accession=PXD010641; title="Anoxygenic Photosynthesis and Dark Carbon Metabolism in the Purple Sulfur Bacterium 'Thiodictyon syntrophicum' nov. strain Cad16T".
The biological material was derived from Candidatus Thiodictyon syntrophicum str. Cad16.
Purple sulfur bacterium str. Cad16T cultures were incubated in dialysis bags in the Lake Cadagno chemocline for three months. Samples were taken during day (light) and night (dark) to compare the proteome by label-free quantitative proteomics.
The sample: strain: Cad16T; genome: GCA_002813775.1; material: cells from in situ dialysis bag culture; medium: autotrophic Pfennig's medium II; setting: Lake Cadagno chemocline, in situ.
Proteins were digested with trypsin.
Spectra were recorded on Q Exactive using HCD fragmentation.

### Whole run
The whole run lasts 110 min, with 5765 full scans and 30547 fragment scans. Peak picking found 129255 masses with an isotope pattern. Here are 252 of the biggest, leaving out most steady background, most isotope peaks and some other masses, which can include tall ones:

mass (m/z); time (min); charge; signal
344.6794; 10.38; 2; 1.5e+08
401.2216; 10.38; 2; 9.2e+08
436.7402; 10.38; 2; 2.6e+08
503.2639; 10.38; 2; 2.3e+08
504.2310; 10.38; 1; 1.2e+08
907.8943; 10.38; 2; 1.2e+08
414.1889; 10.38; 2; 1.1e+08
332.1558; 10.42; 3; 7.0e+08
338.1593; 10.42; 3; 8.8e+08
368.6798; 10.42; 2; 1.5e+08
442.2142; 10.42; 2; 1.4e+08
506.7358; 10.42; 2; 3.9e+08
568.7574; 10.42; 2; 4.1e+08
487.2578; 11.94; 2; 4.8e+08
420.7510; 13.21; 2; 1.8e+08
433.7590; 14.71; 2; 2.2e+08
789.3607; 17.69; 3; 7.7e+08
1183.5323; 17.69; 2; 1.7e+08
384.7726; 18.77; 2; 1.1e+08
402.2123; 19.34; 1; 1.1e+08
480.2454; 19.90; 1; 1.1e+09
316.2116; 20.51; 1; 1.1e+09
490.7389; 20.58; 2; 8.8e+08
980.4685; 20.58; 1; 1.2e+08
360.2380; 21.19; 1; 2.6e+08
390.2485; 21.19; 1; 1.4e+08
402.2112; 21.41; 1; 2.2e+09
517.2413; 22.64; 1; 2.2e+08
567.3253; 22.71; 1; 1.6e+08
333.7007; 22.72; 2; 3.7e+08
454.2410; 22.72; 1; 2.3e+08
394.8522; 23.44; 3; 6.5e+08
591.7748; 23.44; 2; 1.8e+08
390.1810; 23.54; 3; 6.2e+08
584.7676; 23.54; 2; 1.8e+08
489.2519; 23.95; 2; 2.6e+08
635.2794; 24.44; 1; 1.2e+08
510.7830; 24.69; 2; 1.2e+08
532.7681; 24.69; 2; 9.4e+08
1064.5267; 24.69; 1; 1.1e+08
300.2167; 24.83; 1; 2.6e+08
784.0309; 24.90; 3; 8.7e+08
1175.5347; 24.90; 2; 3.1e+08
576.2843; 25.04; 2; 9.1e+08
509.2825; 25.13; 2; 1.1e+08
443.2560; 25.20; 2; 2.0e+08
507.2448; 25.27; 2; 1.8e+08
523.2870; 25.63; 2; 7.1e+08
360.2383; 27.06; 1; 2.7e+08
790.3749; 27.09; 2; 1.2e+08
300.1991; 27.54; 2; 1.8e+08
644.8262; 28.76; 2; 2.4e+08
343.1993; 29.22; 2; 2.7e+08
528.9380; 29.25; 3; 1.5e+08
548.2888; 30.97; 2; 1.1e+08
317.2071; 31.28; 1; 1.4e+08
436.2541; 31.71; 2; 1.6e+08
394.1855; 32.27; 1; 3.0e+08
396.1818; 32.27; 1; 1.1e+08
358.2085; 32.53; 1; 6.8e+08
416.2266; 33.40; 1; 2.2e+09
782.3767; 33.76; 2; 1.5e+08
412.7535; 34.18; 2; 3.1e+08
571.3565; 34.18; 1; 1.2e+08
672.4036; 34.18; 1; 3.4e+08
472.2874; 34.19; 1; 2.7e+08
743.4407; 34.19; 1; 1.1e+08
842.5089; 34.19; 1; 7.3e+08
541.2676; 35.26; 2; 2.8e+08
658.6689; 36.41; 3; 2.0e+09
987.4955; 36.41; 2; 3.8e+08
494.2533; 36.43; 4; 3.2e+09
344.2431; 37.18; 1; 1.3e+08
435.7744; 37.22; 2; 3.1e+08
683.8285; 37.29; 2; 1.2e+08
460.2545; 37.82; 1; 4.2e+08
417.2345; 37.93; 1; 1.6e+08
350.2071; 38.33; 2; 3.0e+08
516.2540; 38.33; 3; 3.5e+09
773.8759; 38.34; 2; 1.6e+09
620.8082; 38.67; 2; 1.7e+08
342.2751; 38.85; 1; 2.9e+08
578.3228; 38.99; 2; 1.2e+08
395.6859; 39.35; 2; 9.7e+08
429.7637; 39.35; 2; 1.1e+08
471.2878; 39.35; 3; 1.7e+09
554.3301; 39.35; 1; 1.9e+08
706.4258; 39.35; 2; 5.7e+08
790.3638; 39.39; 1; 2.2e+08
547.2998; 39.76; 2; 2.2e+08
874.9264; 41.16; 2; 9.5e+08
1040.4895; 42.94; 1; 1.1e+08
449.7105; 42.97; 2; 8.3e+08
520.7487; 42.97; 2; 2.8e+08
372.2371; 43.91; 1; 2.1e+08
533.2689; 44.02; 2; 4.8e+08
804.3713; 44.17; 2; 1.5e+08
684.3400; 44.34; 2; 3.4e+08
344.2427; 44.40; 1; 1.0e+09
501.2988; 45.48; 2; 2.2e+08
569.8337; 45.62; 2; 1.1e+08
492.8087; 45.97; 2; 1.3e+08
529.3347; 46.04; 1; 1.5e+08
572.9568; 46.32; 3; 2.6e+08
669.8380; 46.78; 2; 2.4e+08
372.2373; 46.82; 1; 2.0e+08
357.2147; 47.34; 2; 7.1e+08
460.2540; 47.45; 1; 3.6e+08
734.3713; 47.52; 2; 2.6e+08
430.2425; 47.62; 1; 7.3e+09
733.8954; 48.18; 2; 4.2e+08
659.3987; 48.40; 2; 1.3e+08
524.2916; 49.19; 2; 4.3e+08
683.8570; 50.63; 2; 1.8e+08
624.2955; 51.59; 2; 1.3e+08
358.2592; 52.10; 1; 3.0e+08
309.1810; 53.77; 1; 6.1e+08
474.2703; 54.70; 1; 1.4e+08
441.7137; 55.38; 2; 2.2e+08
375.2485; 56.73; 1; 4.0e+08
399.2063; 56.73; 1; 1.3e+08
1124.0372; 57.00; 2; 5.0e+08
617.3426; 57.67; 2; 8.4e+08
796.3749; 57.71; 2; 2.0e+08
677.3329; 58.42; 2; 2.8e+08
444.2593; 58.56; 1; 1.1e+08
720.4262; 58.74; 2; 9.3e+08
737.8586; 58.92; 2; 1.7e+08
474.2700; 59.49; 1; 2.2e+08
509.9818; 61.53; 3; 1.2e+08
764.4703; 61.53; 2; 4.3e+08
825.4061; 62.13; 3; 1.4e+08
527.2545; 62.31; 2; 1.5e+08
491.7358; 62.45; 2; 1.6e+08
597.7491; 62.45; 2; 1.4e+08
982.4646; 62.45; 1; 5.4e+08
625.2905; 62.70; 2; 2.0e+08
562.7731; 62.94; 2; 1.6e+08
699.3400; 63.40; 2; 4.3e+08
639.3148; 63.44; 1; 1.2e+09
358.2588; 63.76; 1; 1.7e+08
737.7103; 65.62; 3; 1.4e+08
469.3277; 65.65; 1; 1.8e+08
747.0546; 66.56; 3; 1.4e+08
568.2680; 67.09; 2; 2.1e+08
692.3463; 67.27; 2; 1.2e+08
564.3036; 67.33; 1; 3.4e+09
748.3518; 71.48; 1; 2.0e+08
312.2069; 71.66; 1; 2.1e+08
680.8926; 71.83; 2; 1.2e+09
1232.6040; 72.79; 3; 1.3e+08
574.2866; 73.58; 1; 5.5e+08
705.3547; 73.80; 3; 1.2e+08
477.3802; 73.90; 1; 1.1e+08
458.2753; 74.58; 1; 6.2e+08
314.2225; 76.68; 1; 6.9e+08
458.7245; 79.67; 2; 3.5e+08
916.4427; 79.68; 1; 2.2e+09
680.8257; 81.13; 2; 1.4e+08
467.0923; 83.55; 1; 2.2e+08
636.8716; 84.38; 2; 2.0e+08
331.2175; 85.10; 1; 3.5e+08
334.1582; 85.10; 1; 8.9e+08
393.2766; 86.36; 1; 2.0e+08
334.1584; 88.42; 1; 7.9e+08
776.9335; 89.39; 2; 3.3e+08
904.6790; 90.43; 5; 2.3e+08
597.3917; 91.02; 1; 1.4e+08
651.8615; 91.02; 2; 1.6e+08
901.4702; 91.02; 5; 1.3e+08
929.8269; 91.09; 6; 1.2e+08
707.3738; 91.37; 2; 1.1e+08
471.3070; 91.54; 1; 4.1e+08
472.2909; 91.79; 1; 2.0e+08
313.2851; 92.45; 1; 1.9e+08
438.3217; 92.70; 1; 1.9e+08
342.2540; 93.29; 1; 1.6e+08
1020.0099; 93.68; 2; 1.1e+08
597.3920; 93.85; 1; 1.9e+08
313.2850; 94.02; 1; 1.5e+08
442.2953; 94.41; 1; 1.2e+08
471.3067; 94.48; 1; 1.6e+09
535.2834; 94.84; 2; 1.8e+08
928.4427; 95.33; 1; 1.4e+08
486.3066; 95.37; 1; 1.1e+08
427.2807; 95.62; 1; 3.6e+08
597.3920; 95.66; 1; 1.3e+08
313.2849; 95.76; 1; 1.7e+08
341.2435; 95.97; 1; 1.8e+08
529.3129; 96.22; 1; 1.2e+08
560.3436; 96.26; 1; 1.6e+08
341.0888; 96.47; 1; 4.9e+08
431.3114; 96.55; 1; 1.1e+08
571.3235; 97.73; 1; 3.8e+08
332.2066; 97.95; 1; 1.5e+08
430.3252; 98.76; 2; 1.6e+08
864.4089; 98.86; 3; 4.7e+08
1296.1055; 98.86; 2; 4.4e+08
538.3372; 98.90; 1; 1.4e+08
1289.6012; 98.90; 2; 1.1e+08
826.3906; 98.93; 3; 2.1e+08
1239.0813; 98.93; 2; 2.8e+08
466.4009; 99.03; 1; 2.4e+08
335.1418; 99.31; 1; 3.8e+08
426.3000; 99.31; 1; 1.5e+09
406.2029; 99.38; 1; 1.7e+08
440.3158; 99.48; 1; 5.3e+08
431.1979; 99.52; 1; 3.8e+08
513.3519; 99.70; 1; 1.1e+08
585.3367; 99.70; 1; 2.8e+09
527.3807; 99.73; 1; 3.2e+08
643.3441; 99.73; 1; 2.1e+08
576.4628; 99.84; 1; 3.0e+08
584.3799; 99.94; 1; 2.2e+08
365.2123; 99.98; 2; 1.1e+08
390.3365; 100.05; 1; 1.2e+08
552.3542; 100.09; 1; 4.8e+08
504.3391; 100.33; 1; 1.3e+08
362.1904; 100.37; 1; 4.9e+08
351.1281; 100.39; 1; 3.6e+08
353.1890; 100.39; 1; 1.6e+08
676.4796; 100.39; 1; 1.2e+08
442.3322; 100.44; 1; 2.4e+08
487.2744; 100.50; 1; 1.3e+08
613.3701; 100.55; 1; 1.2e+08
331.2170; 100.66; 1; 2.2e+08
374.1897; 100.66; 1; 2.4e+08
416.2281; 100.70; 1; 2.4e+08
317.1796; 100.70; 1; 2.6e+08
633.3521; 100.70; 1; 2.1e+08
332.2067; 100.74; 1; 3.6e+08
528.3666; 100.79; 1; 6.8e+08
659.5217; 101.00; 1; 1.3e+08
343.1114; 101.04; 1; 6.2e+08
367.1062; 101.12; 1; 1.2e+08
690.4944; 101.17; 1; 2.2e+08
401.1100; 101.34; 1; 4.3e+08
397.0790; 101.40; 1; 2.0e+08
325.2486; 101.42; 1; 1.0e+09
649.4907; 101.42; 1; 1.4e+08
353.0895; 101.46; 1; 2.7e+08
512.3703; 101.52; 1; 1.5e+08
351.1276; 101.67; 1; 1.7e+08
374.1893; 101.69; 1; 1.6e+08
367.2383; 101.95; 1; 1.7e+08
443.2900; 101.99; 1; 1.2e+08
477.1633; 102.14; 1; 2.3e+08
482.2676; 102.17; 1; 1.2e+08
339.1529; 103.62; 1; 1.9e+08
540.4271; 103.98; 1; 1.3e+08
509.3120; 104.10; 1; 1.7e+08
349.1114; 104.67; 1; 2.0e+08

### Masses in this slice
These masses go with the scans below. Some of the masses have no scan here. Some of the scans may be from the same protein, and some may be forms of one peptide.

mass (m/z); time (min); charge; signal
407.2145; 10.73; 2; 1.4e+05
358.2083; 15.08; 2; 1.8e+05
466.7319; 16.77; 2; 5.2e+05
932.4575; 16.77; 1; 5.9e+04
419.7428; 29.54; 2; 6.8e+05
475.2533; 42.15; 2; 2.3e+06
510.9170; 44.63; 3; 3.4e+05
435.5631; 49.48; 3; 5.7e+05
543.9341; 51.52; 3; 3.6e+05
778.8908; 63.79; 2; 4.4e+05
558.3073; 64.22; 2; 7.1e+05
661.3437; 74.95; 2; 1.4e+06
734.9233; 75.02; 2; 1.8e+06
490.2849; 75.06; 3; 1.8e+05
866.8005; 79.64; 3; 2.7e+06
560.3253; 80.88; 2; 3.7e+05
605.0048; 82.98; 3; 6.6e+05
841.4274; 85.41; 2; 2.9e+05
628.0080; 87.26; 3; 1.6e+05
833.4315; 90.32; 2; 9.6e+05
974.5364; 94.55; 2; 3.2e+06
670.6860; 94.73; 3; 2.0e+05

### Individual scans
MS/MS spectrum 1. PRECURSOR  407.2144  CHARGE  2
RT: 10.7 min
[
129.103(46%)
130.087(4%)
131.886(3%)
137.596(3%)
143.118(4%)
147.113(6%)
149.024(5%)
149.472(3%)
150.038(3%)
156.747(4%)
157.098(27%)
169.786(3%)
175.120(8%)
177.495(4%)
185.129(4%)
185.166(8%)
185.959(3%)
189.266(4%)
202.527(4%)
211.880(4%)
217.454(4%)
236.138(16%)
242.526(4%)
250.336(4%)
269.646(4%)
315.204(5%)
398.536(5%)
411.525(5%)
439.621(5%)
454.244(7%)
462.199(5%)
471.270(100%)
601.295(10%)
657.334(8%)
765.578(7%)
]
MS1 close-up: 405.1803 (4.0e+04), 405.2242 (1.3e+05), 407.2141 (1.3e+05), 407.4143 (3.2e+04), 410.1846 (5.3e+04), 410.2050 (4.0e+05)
Likeliest peptide: GVADPAQR - 80%
Ion assignments: 129.103 (a2), 157.098 (b2), 175.120 (y1), 236.138 (y4++), 454.244 (y4-NH3), 471.270 (y4), 657.334 (y6)

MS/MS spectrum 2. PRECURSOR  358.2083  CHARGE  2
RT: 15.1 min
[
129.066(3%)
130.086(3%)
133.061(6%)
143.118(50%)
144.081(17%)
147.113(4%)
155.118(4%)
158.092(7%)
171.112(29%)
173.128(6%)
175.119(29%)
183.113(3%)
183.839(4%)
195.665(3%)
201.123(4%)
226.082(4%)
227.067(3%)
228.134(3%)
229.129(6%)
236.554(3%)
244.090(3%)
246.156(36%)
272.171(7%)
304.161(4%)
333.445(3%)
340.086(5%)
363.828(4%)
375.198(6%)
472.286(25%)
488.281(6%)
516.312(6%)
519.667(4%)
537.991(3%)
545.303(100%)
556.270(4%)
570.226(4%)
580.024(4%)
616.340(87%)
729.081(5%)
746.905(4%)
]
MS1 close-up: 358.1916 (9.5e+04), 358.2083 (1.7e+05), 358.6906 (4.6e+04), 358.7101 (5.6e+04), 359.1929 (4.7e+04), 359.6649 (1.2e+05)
Likeliest peptide: VAGIEAR - 99%
Ion assignments: 129.066 (int(AG)), 143.118 (a2), 158.092 (y1-NH3), 171.112 (b2), 175.119 (y1), 228.134 (b3), 229.129 (y2-NH3), 246.156 (y2), 375.198 (y3), 488.281 (y4), 545.303 (y5), 616.340 (y6)

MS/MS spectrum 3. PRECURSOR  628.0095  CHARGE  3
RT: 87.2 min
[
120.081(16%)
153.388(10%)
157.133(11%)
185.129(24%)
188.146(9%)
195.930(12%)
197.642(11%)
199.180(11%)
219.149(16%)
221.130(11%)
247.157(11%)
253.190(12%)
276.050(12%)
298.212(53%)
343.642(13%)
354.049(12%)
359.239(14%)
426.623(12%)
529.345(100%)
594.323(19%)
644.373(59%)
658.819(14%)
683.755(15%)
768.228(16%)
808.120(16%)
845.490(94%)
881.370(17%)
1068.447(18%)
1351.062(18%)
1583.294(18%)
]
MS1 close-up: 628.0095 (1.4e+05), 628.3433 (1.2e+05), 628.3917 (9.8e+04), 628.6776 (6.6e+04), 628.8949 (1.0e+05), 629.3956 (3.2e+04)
Likeliest peptide: LLHTEPFESALDGLLAR - 90%
Ion assignments: 120.081 (imm(F)), 199.180 (a2), 298.212 (int(LLA)), 359.239 (y3), 529.345 (y5), 594.323 (b5), 644.373 (y6)

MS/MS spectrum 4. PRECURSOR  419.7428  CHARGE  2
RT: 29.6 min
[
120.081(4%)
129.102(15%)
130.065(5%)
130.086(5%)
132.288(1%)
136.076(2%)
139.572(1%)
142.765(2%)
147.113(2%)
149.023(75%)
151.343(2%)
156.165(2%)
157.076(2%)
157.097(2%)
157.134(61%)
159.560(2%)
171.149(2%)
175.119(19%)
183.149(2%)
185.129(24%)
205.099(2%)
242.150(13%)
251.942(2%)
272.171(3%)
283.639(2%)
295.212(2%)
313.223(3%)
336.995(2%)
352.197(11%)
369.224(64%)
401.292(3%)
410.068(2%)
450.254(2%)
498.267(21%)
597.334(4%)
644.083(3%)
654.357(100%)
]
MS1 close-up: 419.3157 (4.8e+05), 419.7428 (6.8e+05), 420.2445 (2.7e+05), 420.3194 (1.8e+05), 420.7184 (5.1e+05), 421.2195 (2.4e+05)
Likeliest peptide: ALGVEPPR - 99%
Ion assignments: 129.102 (int(GV-CO)), 157.097 (int(GV)), 157.134 (a2), 175.119 (y1), 185.129 (b2), 242.150 (b3), 272.171 (y2), 352.197 (y3-NH3), 369.224 (y3), 498.267 (y4), 597.334 (y5), 654.357 (y6)

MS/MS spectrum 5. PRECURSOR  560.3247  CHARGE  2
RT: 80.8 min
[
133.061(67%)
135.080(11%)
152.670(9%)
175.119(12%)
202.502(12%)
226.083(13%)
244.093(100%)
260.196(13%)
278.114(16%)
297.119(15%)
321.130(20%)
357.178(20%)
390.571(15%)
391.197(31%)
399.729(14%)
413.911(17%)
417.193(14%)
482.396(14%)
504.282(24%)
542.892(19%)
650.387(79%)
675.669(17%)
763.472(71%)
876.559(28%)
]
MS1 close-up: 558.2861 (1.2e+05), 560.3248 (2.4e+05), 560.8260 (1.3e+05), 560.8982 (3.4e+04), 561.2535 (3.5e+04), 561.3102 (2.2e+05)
Likeliest peptide: QDLRYRIR - 90%
Ion assignments: 175.119 (y1), 226.083 (b2-H2O), 244.093 (b2), 357.178 (b3), 763.472 (y5), 876.559 (y6)

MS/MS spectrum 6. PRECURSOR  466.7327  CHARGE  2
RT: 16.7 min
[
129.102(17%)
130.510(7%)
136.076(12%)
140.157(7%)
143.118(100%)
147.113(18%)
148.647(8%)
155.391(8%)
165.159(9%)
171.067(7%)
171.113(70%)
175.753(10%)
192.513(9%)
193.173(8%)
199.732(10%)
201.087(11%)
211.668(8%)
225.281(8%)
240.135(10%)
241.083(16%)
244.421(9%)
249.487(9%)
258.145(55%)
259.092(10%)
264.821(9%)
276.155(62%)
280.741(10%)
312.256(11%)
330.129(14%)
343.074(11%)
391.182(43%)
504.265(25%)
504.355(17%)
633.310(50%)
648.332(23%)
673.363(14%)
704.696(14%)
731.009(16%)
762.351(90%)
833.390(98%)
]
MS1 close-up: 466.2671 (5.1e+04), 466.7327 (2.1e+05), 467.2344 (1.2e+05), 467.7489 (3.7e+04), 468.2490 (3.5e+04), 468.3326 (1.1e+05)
Likeliest peptide: VAEELDEK - 99%
Ion assignments: 129.102 (y1-H2O), 143.118 (a2), 147.113 (y1), 171.113 (b2), 201.087 (int(AE)), 241.083 (int(EE-H2O)), 258.145 (y2-H2O), 259.092 (int(EE)), 276.155 (y2), 330.129 (int(AEE)), 391.182 (y3), 504.265 (y4), 633.310 (y5), 762.351 (y6), 833.390 (y7)

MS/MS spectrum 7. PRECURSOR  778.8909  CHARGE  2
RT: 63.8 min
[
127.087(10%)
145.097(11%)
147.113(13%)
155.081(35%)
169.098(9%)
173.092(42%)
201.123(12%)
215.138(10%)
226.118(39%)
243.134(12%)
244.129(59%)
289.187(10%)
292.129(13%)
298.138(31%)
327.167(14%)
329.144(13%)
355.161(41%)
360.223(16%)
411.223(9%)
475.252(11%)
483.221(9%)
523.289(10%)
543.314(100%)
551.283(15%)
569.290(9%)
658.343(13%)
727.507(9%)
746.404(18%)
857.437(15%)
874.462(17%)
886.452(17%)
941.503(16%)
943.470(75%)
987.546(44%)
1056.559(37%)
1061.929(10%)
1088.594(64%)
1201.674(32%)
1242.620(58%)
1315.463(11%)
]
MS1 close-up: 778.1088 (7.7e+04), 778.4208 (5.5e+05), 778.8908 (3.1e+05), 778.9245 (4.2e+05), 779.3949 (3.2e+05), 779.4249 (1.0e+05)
Likeliest peptide: TAAAGELGDIDPDALK - 99%
Ion assignments: 145.097 (a2), 147.113 (y1), 155.081 (b2-H2O), 173.092 (b2), 215.138 (int(EL-CO)), 226.118 (b3-H2O), 243.134 (int(EL)), 244.129 (b3), 329.144 (int(AAGE)), 483.221 (b6-H2O), 543.314 (y5), 658.343 (y6), 886.452 (y8), 943.470 (y9), 1056.559 (y10), 1242.620 (y12)

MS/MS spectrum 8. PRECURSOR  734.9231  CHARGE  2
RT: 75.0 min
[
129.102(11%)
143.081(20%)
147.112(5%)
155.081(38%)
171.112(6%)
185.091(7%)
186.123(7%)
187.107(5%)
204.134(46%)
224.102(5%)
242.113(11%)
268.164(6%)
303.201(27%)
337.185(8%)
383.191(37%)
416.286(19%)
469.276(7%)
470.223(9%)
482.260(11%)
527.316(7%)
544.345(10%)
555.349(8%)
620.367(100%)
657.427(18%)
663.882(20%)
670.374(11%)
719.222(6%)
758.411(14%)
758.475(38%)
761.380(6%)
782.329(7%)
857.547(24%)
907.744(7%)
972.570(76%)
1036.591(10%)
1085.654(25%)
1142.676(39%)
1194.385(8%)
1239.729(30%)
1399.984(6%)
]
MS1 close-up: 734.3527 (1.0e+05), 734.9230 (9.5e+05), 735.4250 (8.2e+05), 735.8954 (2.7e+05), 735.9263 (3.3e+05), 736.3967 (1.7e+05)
Likeliest peptide: AASPGIDVTLQLVGK - 99%
Ion assignments: 129.102 (y1-H2O), 143.081 (b2), 147.112 (y1), 155.081 (int(PG)), 171.112 (int(GI)), 185.091 (int(SP)), 186.123 (y2-H2O), 187.107 (y2-NH3), 204.134 (y2), 224.102 (int(SPG-H2O)), 242.113 (int(SPG)), 268.164 (int(PGI)), 303.201 (y3), 383.191 (int(PGID)), 416.286 (y4), 482.260 (int(PGIDV)), 527.316 (y5-NH3), 544.345 (y5), 620.367 (y12++), 657.427 (y6), 663.882 (y13++), 758.475 (y7), 857.547 (y8), 972.570 (y9), 1085.654 (y10), 1142.676 (y11), 1239.729 (y12)

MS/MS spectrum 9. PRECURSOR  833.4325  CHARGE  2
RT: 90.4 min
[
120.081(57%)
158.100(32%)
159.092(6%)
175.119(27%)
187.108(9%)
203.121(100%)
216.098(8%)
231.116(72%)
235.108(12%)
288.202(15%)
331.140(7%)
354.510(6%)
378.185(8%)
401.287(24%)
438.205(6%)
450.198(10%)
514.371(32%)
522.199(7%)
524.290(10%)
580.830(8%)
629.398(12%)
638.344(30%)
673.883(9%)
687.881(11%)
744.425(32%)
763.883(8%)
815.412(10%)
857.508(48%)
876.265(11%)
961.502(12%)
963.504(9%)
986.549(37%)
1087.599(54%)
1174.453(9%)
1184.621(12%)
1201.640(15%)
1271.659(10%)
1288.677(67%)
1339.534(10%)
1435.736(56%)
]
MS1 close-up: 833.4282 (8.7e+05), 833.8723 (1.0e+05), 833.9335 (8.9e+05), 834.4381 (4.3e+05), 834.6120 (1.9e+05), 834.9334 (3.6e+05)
Likeliest peptide: MVFSNTELDDLIIR - 99%
Ion assignments: 120.081 (imm(F)), 175.119 (y1), 203.121 (a2), 216.098 (int(NT)), 231.116 (b2), 235.108 (int(FS)), 288.202 (y2), 378.185 (b3), 401.287 (y3), 450.198 (int(FSNT)), 514.371 (y4), 629.398 (y5), 744.425 (y6), 857.508 (y7), 986.549 (y8), 1087.599 (y9), 1184.621 (y10-NH3), 1201.640 (y10), 1271.659 (y11-NH3), 1288.677 (y11), 1435.736 (y12)

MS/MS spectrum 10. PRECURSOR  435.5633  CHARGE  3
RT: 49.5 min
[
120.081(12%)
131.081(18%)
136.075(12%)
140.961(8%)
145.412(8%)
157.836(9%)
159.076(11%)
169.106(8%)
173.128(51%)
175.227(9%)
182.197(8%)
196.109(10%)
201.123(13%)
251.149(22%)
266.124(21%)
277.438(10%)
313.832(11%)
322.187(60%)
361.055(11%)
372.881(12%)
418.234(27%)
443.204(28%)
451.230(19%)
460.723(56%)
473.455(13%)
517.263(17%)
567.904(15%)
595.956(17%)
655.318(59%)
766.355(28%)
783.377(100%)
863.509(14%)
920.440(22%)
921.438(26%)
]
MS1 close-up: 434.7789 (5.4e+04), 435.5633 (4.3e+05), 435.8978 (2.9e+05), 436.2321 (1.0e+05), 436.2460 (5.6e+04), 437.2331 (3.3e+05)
Likeliest peptide: ASLLHQGFEFR - 99%
Ion assignments: 120.081 (imm(F)), 131.081 (a2), 159.076 (b2), 173.128 (int(SL-CO)), 201.123 (int(SL)), 251.149 (int(LH)), 266.124 (int(HQ)), 322.187 (y2), 451.230 (y3), 460.723 (y7++), 517.263 (y8++), 655.318 (y5), 766.355 (y6-NH3), 783.377 (y6), 920.440 (y7)

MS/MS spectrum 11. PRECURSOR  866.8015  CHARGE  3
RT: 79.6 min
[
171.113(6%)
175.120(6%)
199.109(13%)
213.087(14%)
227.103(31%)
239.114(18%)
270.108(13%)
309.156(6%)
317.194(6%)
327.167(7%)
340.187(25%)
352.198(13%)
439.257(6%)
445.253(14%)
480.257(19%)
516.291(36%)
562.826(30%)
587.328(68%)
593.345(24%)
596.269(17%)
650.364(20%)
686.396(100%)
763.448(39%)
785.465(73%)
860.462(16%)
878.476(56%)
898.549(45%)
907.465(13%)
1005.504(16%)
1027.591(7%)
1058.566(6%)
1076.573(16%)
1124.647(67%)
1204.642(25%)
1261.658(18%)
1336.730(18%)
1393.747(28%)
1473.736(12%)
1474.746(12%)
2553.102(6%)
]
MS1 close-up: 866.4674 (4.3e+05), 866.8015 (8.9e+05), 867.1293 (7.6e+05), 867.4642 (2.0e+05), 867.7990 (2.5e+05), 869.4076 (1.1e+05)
Likeliest peptide: THLGALGIDPTQGPDPELVVAAQAAR isolated at M+1 - 90%
Ion assignments: 171.113 (int(LG)), 175.120 (y1), 199.109 (int(PT)), 213.087 (int(DP)), 227.103 (int(PE)), 239.114 (b2), 270.108 (int(GPD)), 309.156 (int(PTQ-H2O)), 317.194 (y3), 327.167 (int(PTQ)), 340.187 (int(PEL)), 352.198 (b3), 439.257 (int(PELV)), 445.253 (y4), 480.257 (b5), 516.291 (y5), 562.826 (y11++), 587.328 (y6), 593.345 (b6), 596.269 (int(PTQGPD)), 650.364 (b7), 686.396 (y7), 763.448 (b8), 785.465 (y8), 860.462 (y17++), 878.476 (b9), 898.549 (y9), 1027.591 (y10), 1058.566 (b11-H2O), 1076.573 (b11), 1124.647 (y11), 1204.642 (b12), 1261.658 (b13), 1336.730 (y13), 1393.747 (y14), 1473.736 (b15), 1474.746 (b15 isotope)

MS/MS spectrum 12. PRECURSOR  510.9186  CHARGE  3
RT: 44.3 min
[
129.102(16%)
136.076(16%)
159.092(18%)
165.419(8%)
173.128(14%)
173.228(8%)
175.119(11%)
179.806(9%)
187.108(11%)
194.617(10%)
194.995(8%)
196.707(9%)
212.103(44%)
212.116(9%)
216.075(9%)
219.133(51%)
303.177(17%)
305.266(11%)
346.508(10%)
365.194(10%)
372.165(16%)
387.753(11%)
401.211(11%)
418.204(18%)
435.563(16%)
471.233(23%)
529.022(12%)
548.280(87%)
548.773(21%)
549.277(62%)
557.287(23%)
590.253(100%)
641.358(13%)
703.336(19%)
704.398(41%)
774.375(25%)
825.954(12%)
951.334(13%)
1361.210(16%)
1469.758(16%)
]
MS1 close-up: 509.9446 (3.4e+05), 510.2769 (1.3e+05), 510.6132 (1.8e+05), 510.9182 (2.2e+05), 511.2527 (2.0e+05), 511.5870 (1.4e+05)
Likeliest peptide: YAHVPM(ox)ILGDDGAR - 99%
Ion assignments: 136.076 (imm(Y)), 175.119 (y1), 303.177 (y3), 372.165 (b3), 418.204 (y4), 471.233 (b4), 590.253 (y6), 703.336 (y7)

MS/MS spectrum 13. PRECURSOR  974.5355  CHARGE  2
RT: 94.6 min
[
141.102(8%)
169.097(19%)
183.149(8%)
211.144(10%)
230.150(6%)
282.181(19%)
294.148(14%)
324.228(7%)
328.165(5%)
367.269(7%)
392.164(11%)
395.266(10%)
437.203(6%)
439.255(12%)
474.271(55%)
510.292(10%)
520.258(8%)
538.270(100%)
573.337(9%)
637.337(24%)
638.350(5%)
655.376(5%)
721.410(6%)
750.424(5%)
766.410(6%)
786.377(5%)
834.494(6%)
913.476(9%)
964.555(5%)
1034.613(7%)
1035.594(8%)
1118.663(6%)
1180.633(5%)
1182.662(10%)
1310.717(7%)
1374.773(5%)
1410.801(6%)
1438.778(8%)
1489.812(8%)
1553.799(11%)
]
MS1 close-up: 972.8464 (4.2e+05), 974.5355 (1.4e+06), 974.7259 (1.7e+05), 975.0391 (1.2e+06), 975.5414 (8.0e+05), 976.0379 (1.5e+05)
Likeliest peptide: no confident match

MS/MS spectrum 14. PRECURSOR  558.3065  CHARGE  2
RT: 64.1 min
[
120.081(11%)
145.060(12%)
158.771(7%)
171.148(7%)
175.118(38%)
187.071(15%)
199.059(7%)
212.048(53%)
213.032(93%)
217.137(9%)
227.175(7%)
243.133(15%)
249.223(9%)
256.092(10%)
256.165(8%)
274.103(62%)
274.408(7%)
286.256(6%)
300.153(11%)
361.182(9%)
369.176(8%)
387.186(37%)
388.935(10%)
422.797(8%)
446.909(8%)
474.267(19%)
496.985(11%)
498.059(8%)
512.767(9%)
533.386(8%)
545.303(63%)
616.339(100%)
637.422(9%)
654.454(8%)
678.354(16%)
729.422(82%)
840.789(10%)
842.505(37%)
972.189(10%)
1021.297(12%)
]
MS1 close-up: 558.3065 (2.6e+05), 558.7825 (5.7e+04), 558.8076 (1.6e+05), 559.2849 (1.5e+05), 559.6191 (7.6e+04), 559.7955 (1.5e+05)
Likeliest peptide: SGELLAALADR - 99%
Ion assignments: 145.060 (b2), 175.118 (y1), 187.071 (int(GE)), 227.175 (int(LL)), 243.133 (int(EL)), 256.092 (b3-H2O), 256.165 (int(LAA)), 274.103 (b3), 300.153 (int(GEL)), 361.182 (y3), 369.176 (b4-H2O), 387.186 (b4), 474.267 (y4), 545.303 (y5), 616.339 (y6), 729.422 (y7), 842.505 (y8)

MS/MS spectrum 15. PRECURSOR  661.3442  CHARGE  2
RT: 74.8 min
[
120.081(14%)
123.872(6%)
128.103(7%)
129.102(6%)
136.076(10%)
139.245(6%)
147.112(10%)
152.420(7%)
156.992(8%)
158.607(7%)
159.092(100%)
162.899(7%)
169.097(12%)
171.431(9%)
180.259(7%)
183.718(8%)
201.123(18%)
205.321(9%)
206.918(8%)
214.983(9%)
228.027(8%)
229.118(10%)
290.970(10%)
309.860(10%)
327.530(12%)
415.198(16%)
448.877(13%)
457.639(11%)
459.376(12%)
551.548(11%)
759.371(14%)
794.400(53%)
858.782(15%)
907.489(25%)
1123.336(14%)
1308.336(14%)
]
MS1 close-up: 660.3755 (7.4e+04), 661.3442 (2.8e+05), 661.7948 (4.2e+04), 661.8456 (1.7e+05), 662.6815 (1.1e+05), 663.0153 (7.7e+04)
Likeliest peptide: LDWLNQEYLK - 75%
Ion assignments: 129.102 (y1-H2O), 136.076 (imm(Y)), 147.112 (y1), 159.092 (imm(W)), 201.123 (a2), 229.118 (b2), 415.198 (b3), 794.400 (y6), 907.489 (y7)

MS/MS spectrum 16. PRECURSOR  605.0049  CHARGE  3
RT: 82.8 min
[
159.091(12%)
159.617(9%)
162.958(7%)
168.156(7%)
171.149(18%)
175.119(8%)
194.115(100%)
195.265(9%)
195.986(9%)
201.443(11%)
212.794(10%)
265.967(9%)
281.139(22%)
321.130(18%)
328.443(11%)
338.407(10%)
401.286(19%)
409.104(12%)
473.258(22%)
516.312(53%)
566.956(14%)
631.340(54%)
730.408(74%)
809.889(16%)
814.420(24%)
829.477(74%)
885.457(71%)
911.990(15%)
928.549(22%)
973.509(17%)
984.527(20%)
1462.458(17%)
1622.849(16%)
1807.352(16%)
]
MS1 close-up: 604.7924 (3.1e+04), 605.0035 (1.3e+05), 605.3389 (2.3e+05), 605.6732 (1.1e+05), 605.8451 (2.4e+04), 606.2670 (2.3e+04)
Likeliest peptide: FRNPLEGAVVVDDLIR - 99%
Ion assignments: 175.119 (y1), 401.286 (y3), 516.312 (y4), 631.340 (y5), 730.408 (y6), 814.420 (b7), 829.477 (y7), 885.457 (b8), 928.549 (y8), 984.527 (b9)

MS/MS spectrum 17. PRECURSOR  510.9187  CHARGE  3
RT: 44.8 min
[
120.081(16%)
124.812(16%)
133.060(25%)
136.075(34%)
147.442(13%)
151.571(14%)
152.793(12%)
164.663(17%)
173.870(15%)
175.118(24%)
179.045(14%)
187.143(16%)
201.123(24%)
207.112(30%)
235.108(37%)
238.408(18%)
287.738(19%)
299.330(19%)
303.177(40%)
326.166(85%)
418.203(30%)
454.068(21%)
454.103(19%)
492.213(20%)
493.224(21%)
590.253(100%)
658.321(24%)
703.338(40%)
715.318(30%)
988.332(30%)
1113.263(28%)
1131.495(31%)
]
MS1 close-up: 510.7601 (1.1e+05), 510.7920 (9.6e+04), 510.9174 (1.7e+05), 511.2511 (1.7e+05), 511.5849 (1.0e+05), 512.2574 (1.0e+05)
The same precursor as scan 12. The peaks in common include scan 12's y1, y3, y4, y6 and y7.
Likeliest peptide: YAHVPM(ox)ILGDDGAR - 99%
Ion assignments: 136.075 (imm(Y)), 175.118 (y1), 207.112 (a2), 235.108 (b2), 303.177 (y3), 418.203 (y4), 590.253 (y6), 703.338 (y7), 715.318 (b6)

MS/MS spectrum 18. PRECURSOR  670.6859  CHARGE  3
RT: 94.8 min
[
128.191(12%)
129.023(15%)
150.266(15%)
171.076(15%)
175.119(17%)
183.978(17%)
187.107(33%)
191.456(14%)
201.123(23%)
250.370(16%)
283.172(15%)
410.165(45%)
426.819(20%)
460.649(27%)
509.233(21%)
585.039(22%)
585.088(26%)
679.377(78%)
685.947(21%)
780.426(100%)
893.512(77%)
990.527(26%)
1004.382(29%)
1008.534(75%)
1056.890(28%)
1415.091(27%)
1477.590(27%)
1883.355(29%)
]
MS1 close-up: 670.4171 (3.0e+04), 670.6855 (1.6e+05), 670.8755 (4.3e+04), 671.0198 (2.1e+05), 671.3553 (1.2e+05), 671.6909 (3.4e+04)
Likeliest peptide: ETGGTVVSSALDLTYEVLR - 90%
Ion assignments: 175.119 (y1), 187.107 (int(VS)), 201.123 (int(TV)), 679.377 (y5), 780.426 (y6), 893.512 (y7), 990.527 (y8-H2O), 1008.534 (y8)

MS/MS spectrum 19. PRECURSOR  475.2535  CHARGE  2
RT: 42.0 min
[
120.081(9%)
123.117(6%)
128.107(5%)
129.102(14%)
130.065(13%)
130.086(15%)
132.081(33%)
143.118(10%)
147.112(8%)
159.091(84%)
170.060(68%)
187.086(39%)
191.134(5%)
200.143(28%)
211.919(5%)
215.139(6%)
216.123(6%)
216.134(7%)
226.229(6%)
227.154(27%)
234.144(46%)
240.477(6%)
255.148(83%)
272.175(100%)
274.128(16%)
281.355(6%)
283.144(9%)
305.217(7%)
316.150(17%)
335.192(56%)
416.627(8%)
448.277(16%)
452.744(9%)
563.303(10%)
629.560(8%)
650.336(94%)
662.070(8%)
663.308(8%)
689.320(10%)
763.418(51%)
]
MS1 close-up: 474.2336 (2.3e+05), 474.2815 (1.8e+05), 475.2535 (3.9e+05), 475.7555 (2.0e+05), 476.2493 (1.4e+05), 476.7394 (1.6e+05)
Likeliest peptide: WISDITSK - 99%
Ion assignments: 129.102 (y1-H2O), 130.086 (y1-NH3), 147.112 (y1), 159.091 (imm(W)), 215.139 (int(IT)), 216.134 (y2-H2O), 234.144 (y2), 272.175 (a2), 316.150 (int(ISD)), 335.192 (y3), 448.277 (y4), 563.303 (y5), 650.336 (y6), 763.418 (y7)

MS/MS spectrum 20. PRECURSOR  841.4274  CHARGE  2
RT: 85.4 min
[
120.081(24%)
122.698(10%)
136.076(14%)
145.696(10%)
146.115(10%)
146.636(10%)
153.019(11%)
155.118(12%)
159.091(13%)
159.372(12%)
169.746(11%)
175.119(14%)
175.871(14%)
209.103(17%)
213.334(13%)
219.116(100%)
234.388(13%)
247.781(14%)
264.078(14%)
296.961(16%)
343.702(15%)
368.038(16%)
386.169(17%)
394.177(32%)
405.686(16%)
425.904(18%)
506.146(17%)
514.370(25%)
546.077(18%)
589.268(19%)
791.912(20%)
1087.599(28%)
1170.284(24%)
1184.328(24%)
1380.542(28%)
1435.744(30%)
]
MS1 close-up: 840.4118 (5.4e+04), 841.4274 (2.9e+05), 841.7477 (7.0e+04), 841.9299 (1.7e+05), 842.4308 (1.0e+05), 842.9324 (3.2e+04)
Relative to scan 9, this peptide measures about 15.99 Da heavier. Shared peaks include scan 9's y1, y4, y9 and y12. Moved by the same mass: that scan's b3 to 394.177.
Likeliest peptide: M(ox)VFSNTELDDLIIR - 90%
Ion assignments: 120.081 (imm(F)), 175.119 (y1), 219.116 (a2), 394.177 (b3), 514.370 (y4), 1087.599 (y9), 1435.744 (y12)

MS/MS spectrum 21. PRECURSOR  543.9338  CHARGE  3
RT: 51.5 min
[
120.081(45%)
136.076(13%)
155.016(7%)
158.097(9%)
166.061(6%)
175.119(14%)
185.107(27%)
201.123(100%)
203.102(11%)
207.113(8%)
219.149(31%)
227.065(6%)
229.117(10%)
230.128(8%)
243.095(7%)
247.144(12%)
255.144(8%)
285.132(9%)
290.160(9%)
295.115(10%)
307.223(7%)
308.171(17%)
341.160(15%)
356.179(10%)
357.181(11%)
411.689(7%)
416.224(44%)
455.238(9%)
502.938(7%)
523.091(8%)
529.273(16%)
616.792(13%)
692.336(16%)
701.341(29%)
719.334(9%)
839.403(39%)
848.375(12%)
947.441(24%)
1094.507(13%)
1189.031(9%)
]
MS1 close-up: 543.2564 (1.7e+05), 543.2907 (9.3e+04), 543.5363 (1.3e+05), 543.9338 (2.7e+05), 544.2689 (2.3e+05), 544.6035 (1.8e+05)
Likeliest peptide: DIAVHFVESTDSGPR - 99%
Ion assignments: 120.081 (imm(F)), 175.119 (y1), 201.123 (a2), 219.149 (int(FV-CO)), 229.117 (b2), 247.144 (int(FV)), 255.144 (y2-NH3), 285.132 (int(HF)), 308.171 (int(AVH)), 416.224 (y4), 455.238 (int(AVHF)), 692.336 (y13-H2O++), 701.341 (y13++), 719.334 (y7), 848.375 (y8), 947.441 (y9), 1094.507 (y10)

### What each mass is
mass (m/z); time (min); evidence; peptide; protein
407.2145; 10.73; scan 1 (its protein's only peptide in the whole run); GVADPAQR (uncertain); Copper resistance protein D domain-containing protein (A0A2K8UFW3), if the peptide is right (rests on one peptide)
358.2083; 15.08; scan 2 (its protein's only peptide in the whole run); VAGIEAR; apt (rests on one peptide)
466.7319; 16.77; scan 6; VAEELDEK; gltX
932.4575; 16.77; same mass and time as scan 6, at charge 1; VAEELDEK; gltX
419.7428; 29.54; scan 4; ALGVEPPR; gltX
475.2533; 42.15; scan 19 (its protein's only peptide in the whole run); WISDITSK; secY (rests on one peptide)
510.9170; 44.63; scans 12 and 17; YAHVPM(ox)ILGDDGAR; gltX
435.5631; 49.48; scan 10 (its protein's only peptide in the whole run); ASLLHQGFEFR; Iron-sulfur cluster assembly protein IscA (A0A2K8UHF2) (rests on one peptide)
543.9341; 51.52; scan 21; DIAVHFVESTDSGPR; AAA domain-containing protein (A0A2K8UDN7)
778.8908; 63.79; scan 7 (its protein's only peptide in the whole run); TAAAGELGDIDPDALK; Dinitrogenase iron-molybdenum cofactor biosynthesis protein (A0A2K8U6L1) (rests on one peptide)
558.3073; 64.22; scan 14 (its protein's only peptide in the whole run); SGELLAALADR; DUF3313 domain-containing protein (A0A2K8U4R1) (rests on one peptide)
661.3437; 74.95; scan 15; LDWLNQEYLK (uncertain); gltX, if the peptide is right
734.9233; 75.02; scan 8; AASPGIDVTLQLVGK; gltX
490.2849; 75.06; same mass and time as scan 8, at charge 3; AASPGIDVTLQLVGK; gltX
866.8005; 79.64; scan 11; THLGALGIDPTQGPDPELVVAAQAAR isolated at M+1; gltX
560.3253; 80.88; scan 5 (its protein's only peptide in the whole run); QDLRYRIR; ATPase AAA-type core domain-containing protein (A0A2K8UA72) (rests on one peptide)
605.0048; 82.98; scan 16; FRNPLEGAVVVDDLIR; gltX
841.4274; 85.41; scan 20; M(ox)VFSNTELDDLIIR; gltX
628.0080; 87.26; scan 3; LLHTEPFESALDGLLAR; AAA domain-containing protein (A0A2K8UDN7)
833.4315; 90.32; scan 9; MVFSNTELDDLIIR; gltX
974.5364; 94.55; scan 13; unassigned; -
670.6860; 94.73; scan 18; ETGGTVVSSALDLTYEVLR; UPF0229 protein THSYN_07030 (A0A2K8UGS8)

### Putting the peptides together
- Scans 3 and 21: 2 peptides of AAA domain-containing protein (THSYN_23995, A0A2K8UDN7, Candidatus Thiodictyon). These scans cover residues 352-368 and 654-668 of its 700 residues.
- Scans 4, 6, 8, 9, 11, 12, 16, 17 and 20: 7 peptides of Glutamate--tRNA ligase (gltX, A0A2K8U3Z9, Candidatus Thiodictyon). These scans cover residues 140-155, 158-171, 214-235, 323-348, 413-420 and 436-450 of its 473 residues. Scan 15 may belong here too.